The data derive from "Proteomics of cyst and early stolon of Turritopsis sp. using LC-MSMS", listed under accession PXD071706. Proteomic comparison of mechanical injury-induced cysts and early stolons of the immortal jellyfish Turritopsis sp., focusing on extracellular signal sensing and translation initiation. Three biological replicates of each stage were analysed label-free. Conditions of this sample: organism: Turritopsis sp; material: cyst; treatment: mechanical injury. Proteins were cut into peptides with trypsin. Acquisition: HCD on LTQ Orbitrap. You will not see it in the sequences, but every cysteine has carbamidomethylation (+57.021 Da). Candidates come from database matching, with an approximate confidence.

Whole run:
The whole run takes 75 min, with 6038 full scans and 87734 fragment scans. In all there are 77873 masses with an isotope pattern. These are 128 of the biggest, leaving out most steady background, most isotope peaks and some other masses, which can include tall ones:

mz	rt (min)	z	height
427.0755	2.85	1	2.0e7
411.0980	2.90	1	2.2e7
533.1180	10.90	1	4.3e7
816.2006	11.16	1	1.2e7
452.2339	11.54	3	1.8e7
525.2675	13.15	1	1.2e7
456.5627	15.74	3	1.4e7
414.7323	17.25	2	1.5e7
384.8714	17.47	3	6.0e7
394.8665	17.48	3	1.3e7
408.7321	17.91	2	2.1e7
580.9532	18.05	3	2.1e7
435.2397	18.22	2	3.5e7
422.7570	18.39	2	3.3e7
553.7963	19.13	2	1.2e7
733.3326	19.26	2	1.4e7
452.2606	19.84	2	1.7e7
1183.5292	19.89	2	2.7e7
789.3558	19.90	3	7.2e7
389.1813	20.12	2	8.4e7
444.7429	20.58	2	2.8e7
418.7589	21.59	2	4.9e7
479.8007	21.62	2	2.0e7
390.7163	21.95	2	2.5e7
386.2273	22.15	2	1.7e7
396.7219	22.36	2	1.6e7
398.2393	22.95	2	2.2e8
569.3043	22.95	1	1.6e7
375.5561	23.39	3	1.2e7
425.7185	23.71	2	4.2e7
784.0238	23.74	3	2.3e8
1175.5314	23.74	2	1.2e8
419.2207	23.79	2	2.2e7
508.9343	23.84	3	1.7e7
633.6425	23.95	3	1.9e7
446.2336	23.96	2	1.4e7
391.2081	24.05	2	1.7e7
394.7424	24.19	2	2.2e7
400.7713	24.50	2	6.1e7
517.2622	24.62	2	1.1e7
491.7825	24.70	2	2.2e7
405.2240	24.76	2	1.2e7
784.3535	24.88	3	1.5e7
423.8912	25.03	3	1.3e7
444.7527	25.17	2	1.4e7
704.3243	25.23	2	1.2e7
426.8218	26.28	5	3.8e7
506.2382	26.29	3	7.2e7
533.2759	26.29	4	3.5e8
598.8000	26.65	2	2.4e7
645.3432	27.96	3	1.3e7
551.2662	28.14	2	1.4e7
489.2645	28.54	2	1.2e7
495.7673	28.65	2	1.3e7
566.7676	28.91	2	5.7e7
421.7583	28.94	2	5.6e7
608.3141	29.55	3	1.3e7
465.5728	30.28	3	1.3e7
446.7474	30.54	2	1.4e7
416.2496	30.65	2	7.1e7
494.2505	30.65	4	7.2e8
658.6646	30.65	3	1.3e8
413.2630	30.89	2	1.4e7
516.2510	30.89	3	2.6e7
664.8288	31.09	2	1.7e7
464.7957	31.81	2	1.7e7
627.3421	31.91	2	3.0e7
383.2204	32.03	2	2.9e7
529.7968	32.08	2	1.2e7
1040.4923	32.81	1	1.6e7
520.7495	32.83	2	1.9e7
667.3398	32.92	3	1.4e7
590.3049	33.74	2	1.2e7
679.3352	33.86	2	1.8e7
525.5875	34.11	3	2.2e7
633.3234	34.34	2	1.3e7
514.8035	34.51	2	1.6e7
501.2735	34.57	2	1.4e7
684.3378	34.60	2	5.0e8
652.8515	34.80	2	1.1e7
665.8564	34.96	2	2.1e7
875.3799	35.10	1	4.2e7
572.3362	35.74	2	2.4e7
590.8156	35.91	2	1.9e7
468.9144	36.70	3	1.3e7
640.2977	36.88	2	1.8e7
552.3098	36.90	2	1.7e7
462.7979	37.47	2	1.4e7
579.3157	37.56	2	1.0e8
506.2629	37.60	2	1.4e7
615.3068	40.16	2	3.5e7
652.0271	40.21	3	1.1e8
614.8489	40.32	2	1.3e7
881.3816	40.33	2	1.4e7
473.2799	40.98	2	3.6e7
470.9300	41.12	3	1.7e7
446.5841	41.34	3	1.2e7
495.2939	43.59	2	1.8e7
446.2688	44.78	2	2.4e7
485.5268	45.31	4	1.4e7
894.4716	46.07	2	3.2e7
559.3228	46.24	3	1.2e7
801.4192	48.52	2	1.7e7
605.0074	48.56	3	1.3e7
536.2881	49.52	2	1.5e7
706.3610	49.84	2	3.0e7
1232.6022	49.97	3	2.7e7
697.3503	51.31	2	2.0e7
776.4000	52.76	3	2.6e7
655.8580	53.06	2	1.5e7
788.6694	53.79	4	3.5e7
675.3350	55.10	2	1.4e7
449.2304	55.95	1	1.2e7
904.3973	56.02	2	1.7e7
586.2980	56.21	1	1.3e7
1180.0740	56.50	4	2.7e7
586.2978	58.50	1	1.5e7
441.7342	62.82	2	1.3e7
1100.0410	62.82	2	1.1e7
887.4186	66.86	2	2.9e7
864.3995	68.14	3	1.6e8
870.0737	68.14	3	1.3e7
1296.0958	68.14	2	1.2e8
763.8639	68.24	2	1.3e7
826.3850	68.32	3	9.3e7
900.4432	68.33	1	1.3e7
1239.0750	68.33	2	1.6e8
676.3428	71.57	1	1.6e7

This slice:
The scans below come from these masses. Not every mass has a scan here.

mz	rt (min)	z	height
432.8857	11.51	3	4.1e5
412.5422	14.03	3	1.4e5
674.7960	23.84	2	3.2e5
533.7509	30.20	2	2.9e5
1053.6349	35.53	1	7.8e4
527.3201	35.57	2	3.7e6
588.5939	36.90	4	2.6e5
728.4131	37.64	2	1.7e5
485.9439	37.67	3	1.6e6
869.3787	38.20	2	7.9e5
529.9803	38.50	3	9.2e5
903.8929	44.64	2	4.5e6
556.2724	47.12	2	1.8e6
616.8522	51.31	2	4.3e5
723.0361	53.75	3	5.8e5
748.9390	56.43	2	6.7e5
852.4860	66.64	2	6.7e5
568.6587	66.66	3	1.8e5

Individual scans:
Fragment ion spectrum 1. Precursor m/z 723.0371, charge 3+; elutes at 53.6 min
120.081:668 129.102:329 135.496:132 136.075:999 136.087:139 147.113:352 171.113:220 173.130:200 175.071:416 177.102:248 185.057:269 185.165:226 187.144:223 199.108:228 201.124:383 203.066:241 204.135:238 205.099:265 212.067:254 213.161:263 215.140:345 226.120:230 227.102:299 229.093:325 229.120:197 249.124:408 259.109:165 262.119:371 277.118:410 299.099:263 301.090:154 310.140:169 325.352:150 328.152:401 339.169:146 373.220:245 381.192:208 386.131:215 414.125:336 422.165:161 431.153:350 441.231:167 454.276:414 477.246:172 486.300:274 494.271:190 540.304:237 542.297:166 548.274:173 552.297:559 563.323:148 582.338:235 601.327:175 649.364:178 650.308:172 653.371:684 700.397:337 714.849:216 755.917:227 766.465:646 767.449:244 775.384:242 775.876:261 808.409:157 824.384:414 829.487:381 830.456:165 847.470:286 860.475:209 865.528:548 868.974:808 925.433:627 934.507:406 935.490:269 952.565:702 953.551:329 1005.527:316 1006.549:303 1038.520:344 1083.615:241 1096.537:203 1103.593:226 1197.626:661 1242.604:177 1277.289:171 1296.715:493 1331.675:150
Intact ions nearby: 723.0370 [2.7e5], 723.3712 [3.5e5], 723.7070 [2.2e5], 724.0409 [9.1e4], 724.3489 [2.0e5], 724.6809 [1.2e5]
Peptide: DSNNPETLIN[Deamidated]MAVLAQHLGK with an M+1 precursor
Posterior probability: 60%
Lower-ranked matches: DSNNPETLINMAVLAQHLGK with an M+2 precursor, 30%
Annotated peaks (best match):
129.102,y1-18
147.113,y1
175.071,a2
185.057,b2-18
203.066,b2
204.135,y2
299.099,b3-18
310.140,internal-PET-18
328.152,internal-PET
414.125,b4-17
431.153,b4
454.276,y4
582.338,y5
653.371,y6
766.465,y7
865.528,y8
925.433,b17^2+

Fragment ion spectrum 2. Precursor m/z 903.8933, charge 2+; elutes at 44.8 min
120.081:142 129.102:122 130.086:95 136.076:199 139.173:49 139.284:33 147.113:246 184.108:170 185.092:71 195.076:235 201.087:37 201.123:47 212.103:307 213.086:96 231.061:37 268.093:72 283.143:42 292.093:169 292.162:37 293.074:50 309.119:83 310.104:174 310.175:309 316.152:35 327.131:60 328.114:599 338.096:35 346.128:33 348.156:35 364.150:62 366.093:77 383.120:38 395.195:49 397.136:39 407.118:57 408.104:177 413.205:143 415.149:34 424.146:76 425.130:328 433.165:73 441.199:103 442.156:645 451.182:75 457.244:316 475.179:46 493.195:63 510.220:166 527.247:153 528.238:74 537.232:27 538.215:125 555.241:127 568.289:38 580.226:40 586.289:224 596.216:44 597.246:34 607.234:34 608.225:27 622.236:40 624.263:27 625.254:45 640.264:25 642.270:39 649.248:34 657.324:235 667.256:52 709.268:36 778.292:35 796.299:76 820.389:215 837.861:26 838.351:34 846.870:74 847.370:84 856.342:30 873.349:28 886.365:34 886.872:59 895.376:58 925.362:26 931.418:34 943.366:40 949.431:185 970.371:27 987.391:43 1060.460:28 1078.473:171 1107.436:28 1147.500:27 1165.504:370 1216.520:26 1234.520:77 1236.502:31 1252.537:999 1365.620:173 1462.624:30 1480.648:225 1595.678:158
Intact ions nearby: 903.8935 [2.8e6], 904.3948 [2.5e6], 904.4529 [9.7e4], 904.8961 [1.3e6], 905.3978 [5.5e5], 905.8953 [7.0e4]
Peptide: not identified

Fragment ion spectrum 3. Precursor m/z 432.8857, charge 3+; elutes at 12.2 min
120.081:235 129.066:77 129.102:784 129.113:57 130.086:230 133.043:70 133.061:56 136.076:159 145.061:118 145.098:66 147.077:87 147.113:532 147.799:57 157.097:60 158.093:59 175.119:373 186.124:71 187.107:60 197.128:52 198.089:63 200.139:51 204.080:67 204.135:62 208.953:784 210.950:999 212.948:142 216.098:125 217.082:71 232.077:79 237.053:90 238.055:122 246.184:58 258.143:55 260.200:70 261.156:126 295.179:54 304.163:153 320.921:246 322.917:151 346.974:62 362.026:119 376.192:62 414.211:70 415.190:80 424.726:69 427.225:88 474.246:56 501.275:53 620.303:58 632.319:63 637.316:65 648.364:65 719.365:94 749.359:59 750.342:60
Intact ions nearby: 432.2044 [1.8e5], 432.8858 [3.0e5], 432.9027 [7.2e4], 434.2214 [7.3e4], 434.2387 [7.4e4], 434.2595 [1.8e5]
Peptide: no confident match

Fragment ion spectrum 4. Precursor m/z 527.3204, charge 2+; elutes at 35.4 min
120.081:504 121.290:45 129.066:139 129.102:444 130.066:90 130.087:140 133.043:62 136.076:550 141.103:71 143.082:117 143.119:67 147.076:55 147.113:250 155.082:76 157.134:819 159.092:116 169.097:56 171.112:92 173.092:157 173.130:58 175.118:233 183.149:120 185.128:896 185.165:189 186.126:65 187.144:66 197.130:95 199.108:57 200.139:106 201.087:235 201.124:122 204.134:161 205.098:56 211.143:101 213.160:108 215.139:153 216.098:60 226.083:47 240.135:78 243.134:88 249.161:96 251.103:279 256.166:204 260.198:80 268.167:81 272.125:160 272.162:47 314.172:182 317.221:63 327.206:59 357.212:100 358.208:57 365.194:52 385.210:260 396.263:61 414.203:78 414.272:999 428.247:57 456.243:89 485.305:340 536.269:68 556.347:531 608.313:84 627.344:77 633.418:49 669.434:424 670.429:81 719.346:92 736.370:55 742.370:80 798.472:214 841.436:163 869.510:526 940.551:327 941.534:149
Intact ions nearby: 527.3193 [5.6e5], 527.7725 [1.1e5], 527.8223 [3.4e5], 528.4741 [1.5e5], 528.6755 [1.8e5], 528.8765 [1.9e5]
Peptide: IAAEIAAPLGK
Posterior probability: 99%
Annotated peaks:
129.102,y1-18
130.087,y1-17
141.103,internal-AP-28
143.082,internal-AA
143.119,internal-LG-28
147.113,y1
157.134,a2
169.097,internal-AP
171.112,internal-LG
173.092,internal-AE-28
183.149,internal-PL-28
185.128,b2
186.126,y2-18
201.087,internal-AE
204.134,y2
211.143,internal-PL
215.139,internal-EI-28
240.135,internal-AAP
243.134,internal-EI
256.166,b3
268.167,internal-PLG
272.125,internal-AAE
314.172,internal-AEI
317.221,y3
357.212,a4
385.210,b4
396.263,y4-18
414.272,y4
485.305,y5
556.347,y6
669.434,y7
798.472,y8
869.510,y9
940.551,y10

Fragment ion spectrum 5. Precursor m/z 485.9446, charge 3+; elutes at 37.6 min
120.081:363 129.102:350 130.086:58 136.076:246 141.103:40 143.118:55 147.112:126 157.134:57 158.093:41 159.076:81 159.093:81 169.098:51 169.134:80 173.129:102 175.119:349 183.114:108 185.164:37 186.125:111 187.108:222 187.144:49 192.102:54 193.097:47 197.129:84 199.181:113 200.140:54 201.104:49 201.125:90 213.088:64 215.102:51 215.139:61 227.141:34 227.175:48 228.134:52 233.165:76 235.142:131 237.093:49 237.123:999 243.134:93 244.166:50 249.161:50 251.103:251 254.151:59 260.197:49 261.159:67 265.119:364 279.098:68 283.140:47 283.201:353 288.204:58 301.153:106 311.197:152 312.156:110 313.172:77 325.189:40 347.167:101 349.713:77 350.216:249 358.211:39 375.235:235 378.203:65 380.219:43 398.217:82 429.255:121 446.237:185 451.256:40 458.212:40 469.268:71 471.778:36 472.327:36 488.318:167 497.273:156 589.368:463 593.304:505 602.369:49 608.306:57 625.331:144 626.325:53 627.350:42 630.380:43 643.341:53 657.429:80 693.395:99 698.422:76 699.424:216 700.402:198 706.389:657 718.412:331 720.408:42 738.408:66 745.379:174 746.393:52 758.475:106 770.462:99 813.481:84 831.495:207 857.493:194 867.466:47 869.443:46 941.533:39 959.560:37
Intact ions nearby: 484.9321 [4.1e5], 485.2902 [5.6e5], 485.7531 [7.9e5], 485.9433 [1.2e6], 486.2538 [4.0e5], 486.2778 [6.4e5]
Peptide: GKDPVQLETLSIR
Posterior probability: 99%
Annotated peaks:
158.093,y1-17
169.098,b2-17
175.119,y1
186.125,b2
283.140,b3-18
288.204,y2
301.153,b3
312.156,internal-DPV
313.172,b6^2+
325.189,internal-PVQ
358.211,y3-17
375.235,y3
488.318,y4
497.273,b5
589.368,y5
608.306,b6-17
625.331,b6
627.350,y11-17^2+
700.402,y6-18
718.412,y6
720.408,b7-18
738.408,b7
813.481,y7-18
831.495,y7
867.466,b8
941.533,y8-18
959.560,y8

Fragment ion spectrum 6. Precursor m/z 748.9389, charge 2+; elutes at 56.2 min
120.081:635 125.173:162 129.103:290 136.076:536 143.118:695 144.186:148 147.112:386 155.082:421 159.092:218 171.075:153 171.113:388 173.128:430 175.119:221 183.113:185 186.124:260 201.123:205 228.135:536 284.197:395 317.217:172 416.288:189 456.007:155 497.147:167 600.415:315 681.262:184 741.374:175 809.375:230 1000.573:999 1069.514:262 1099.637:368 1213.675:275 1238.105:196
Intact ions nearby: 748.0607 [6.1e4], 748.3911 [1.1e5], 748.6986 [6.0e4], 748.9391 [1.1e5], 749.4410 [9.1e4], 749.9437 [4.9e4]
Peptide: GILNVGDEVAIVGIK
Posterior probability: 99%
Annotated peaks:
129.103,y1-18
143.118,a2
147.112,y1
171.113,b2
228.135,internal-LN
284.197,b3
317.217,y3
416.288,y4
600.415,y6
1000.573,y10
1099.637,y11
1213.675,y12

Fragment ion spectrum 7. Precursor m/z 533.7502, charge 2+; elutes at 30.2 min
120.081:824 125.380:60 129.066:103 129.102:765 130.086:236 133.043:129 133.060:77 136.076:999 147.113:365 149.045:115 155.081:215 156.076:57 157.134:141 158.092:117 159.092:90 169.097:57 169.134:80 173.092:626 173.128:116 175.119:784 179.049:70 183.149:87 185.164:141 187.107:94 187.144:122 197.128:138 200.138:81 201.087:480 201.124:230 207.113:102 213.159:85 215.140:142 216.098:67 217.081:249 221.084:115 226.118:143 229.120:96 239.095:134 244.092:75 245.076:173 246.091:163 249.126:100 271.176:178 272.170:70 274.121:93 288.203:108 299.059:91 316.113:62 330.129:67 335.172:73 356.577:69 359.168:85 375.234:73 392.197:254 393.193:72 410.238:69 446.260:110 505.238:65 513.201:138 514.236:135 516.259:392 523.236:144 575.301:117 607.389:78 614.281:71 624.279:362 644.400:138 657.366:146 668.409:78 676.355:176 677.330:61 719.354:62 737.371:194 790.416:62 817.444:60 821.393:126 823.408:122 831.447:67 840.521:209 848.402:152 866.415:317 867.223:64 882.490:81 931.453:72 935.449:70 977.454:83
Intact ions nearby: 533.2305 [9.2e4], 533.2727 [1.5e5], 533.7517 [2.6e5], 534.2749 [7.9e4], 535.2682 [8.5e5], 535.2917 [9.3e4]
Peptide: AEELTMGGMK
Posterior probability: 99%
Annotated peaks:
129.102,y1-18
130.086,y1-17
147.113,y1
173.092,a2
201.087,b2
246.091,internal-MGG
330.129,b3
335.172,y3
392.197,y4
523.236,y5
624.279,y6
719.354,y7-18
737.371,y7
848.402,y8-18
866.415,y8
977.454,y9-18

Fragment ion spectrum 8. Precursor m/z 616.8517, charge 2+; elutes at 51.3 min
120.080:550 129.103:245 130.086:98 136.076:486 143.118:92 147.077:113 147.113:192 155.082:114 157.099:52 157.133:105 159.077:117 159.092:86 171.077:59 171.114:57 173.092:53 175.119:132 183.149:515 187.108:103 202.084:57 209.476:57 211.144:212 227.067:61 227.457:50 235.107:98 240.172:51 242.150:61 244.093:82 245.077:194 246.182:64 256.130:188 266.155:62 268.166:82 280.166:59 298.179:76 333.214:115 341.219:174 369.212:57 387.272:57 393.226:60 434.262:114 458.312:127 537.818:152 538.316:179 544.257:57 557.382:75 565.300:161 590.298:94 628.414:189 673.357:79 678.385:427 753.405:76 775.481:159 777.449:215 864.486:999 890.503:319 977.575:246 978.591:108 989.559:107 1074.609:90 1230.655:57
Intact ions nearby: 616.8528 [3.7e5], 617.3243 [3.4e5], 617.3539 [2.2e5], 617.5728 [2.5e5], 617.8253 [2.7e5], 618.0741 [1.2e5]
Peptide: TGPLSVLMTSVK
Posterior probability: 99%
Annotated peaks:
129.103,y1-18
130.086,y1-17
147.113,y1
159.077,b2
246.182,y2
256.130,b3
268.166,internal-GPL
280.166,internal-PLS-18
298.179,internal-PLS
333.214,y3
341.219,a4
369.212,b4
434.262,y4
537.818,y10^2+
538.316,y10^2+ isotope
565.300,y5
678.385,y6
777.449,y7
864.486,y8
977.575,y9
1074.609,y10

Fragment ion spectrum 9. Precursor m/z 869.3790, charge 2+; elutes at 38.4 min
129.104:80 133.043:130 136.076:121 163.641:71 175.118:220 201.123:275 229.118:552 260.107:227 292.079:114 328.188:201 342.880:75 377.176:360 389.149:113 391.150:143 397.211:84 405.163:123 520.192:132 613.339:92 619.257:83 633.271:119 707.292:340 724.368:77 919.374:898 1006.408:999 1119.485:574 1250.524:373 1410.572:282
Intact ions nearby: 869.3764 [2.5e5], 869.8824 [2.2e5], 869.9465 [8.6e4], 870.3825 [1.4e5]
Peptide: VEVCMLSPDSAGDSDR
Posterior probability: 99%
Annotated peaks:
133.043,C(cam) immonium
175.118,y1
201.123,a2
229.118,b2
260.107,internal-VC
292.079,internal-CM
328.188,b3
377.176,y3
389.149,internal-EVC
405.163,internal-CML
520.192,internal-EVCM
619.257,b5
707.292,y7
919.374,y9
1006.408,y10
1119.485,y11
1250.524,y12
1410.572,y13

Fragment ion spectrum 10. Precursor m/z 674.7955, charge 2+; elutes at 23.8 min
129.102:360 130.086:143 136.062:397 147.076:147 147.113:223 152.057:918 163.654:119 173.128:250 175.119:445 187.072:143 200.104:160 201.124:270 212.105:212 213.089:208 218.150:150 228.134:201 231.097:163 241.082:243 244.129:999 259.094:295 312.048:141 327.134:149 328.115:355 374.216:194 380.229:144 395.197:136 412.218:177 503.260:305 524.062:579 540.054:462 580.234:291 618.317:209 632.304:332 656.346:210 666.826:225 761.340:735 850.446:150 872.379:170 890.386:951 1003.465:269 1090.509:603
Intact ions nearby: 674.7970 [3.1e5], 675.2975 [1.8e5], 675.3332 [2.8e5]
Peptide: EESLEEEEAQR
Posterior probability: 99%
Annotated peaks:
175.119,y1
231.097,a2
241.082,b2-18
259.094,b2
328.115,b3-18
374.216,y3
503.260,y4
632.304,y5
761.340,y6
872.379,y7-18
890.386,y7
1003.465,y8
1090.509,y9

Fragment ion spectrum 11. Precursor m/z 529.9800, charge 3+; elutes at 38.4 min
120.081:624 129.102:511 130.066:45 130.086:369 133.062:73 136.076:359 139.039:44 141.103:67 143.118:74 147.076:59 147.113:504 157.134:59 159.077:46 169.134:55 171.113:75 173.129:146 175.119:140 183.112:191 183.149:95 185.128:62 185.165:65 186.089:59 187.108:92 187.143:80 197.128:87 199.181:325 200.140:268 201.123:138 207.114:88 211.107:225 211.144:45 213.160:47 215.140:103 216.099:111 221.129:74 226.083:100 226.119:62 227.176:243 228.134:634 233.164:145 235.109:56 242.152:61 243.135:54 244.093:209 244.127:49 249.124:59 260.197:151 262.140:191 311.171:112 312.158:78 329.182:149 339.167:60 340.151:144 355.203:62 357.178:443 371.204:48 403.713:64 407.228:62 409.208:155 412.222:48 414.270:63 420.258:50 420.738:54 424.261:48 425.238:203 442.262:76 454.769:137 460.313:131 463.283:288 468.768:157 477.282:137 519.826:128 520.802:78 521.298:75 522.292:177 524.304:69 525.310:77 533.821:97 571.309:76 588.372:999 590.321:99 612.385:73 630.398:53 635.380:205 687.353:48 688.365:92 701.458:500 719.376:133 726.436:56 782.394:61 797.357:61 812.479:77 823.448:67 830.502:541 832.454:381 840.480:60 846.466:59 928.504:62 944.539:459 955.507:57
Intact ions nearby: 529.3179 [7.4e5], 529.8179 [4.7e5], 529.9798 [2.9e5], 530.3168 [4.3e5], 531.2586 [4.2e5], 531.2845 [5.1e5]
Peptide: VRDKLNNLILFDK
Posterior probability: 99%
Annotated peaks:
120.081,b2-17^2+
129.102,y1-18
130.086,y1-17
147.113,y1
244.127,y2-18
262.140,y2
355.203,b6-17^2+
371.204,b3
409.208,y3
412.222,b7-17^2+
420.738,b7^2+
468.768,b8-17^2+
477.282,b8^2+
522.292,y4
524.304,parent-17^3+
525.310,b9-17^2+
533.821,b9^2+
612.385,b5
635.380,y5
726.436,b6
812.479,a7
823.448,b7-17
840.480,b7

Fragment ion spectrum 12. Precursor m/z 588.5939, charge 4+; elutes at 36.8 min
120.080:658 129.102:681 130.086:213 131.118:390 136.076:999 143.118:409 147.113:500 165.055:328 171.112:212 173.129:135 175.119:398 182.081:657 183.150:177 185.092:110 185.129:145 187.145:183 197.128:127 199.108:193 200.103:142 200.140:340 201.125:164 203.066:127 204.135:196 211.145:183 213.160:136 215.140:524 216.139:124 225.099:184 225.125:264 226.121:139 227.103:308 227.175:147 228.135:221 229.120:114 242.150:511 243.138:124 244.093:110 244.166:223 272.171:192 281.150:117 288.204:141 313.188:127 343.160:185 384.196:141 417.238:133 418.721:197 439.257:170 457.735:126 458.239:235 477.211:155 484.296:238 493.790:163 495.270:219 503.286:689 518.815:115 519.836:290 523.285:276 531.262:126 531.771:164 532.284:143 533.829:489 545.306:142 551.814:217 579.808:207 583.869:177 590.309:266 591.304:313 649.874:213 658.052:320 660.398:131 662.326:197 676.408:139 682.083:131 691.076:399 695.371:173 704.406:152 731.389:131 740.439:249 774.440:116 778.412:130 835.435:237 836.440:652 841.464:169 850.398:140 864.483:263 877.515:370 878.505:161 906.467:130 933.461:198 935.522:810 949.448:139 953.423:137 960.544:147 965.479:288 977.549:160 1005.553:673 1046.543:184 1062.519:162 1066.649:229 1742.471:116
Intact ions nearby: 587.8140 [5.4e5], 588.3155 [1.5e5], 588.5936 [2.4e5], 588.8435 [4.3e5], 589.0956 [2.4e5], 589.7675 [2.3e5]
Peptide: RPPIIYHQPPVIVHRPAVVY
Posterior probability: 99%
Annotated peaks:
136.076,Y immonium
182.081,y1
281.150,y2
439.257,b7^2+
503.286,b8^2+
551.814,b9^2+
649.874,b11^2+
658.052,b17^3+
691.076,b18^3+
704.406,y6
740.439,b6
841.464,y7
877.515,b7
1005.553,b8

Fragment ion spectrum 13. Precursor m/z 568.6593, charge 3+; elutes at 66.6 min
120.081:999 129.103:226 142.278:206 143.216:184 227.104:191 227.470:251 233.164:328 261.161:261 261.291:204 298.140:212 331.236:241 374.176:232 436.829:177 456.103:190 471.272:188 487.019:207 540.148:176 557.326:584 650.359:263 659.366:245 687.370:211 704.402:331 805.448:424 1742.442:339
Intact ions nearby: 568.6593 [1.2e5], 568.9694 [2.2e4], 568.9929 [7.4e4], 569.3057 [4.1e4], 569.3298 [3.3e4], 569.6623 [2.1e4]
Peptide: FLEPSLVLTFPEAIK
Posterior probability: 90%
Annotated peaks:
120.081,F immonium
129.103,y1-18
227.104,internal-EP
233.164,a2
261.161,b2
298.140,internal-PEA
331.236,y3
557.326,y5
687.370,b6
704.402,y6
805.448,y7

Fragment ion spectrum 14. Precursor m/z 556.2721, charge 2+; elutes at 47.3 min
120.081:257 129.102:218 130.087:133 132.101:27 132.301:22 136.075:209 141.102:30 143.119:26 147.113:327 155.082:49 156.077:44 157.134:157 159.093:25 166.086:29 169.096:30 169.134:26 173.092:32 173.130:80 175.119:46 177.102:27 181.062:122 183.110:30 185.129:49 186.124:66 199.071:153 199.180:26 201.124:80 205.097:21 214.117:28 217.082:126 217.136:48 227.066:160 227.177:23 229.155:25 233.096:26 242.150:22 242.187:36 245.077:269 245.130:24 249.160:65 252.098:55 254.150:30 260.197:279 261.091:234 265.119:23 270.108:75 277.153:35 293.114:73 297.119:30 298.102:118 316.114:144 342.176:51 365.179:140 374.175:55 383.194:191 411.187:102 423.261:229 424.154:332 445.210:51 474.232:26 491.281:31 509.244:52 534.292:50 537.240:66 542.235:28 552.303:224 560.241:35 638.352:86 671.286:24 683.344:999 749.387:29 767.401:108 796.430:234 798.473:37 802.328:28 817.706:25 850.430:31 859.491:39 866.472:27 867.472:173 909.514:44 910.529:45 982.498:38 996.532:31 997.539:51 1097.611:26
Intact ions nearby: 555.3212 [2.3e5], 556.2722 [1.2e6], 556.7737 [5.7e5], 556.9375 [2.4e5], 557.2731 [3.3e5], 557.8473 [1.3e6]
Peptide: EDAIMEYLK
Posterior probability: 45%
Lower-ranked matches: EDAMIEYLK, 30%
Annotated peaks (best match):
129.102,y1-18
130.087,y1-17
136.075,Y immonium
147.113,y1
157.134,internal-AI-28
185.129,internal-AI
217.082,a2
217.136,internal-IM-28
227.066,b2-18
233.096,internal-ME-28
242.187,y2-18
245.077,b2
245.130,internal-IM
249.160,internal-YL-28
260.197,y2
261.091,internal-ME
265.119,internal-EY-28
277.153,internal-YL
293.114,internal-EY
298.102,b3-18
316.114,b3
342.176,y5^2+
374.175,internal-IME
411.187,b4-18
423.261,y3
424.154,internal-MEY
445.210,internal-AIME
534.292,y4-18
537.240,internal-IMEY
552.303,y4
560.241,b5
683.344,y5
796.430,y6
867.472,y7
982.498,y8

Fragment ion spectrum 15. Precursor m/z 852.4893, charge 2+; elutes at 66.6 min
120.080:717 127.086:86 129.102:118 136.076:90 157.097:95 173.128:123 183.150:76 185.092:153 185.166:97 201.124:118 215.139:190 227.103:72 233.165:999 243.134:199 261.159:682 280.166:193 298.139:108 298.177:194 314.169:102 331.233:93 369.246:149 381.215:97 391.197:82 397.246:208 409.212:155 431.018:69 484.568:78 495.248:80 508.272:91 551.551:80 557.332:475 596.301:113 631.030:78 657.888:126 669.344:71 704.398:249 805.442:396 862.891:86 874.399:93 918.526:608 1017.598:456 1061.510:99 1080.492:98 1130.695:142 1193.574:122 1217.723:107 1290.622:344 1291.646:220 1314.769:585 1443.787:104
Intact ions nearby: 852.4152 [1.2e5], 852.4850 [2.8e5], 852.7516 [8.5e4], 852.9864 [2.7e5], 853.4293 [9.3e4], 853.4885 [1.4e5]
The same neutral mass as scan 13, at another charge and at about the same time. Recurring here: that scan's b2, y3, y5, y6 and y7.
Peptide: FLEPSLVLTFPEAIK
Posterior probability: 99%
Annotated peaks:
120.080,F immonium
129.102,y1-18
157.097,internal-PS-28
173.128,internal-SL-28
185.092,internal-PS
201.124,internal-SL
215.139,internal-LT
227.103,internal-EP
233.165,a2
243.134,internal-LE
261.159,b2
280.166,internal-PSL-18
298.139,internal-PEA
298.177,internal-PSL
314.169,internal-EAI
331.233,y3
397.246,internal-PSLV
557.332,y5
657.888,y12^2+
704.398,y6
805.442,y7
918.526,y8
1017.598,y9
1130.695,y10
1217.723,y11
1314.769,y12
1443.787,y13

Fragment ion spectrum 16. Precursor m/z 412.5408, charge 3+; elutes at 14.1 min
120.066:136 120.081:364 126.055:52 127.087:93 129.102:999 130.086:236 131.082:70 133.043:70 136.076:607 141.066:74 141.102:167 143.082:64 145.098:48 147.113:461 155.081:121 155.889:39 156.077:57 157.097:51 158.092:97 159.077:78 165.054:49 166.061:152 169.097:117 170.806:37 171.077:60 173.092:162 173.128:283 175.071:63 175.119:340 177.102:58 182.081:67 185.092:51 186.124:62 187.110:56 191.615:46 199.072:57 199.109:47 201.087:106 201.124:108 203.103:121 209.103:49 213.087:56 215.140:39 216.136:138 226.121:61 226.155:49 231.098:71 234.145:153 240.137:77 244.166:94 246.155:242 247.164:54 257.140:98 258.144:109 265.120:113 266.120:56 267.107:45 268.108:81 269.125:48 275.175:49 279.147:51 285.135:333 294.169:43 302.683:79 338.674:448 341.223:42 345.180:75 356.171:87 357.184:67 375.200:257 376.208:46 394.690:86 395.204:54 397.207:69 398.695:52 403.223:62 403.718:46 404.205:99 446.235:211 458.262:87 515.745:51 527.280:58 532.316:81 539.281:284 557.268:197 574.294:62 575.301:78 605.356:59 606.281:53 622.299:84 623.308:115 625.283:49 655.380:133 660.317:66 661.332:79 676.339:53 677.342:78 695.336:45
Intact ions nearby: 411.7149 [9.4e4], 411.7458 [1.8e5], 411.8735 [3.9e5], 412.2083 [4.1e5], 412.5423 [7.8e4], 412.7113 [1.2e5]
Peptide: SKELSDQAEAR with an M+2 precursor
Posterior probability: 99%
Annotated peaks:
158.092,y1-17
173.092,b3^2+
175.119,y1
199.109,b2-17
216.136,b2
246.155,y2
345.180,b3
357.184,y3-18
375.200,y3
394.690,b7^2+
446.235,y4
458.262,b4
527.280,b5-18
557.268,y5-17
574.294,y5
575.301,y5 isotope
660.317,b6

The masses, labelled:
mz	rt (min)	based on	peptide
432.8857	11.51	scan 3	unlabelled
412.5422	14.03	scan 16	SKELSDQAEAR with an M+2 precursor
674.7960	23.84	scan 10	EESLEEEEAQR
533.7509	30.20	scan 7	AEELTMGGMK
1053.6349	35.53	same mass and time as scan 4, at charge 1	IAAEIAAPLGK
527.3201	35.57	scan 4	IAAEIAAPLGK
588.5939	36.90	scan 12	RPPIIYHQPPVIVHRPAVVY
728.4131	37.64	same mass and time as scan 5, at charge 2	GKDPVQLETLSIR
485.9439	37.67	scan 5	GKDPVQLETLSIR
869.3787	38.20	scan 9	VEVCMLSPDSAGDSDR
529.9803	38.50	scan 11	VRDKLNNLILFDK
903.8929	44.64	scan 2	unlabelled
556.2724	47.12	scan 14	EDAIMEYLK (only a guess)
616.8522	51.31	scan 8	TGPLSVLMTSVK
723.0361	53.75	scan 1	DSNNPETLIN[Deamidated]MAVLAQHLGK with an M+1 precursor (uncertain)
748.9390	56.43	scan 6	GILNVGDEVAIVGIK
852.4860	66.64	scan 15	FLEPSLVLTFPEAIK
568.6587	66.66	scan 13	FLEPSLVLTFPEAIK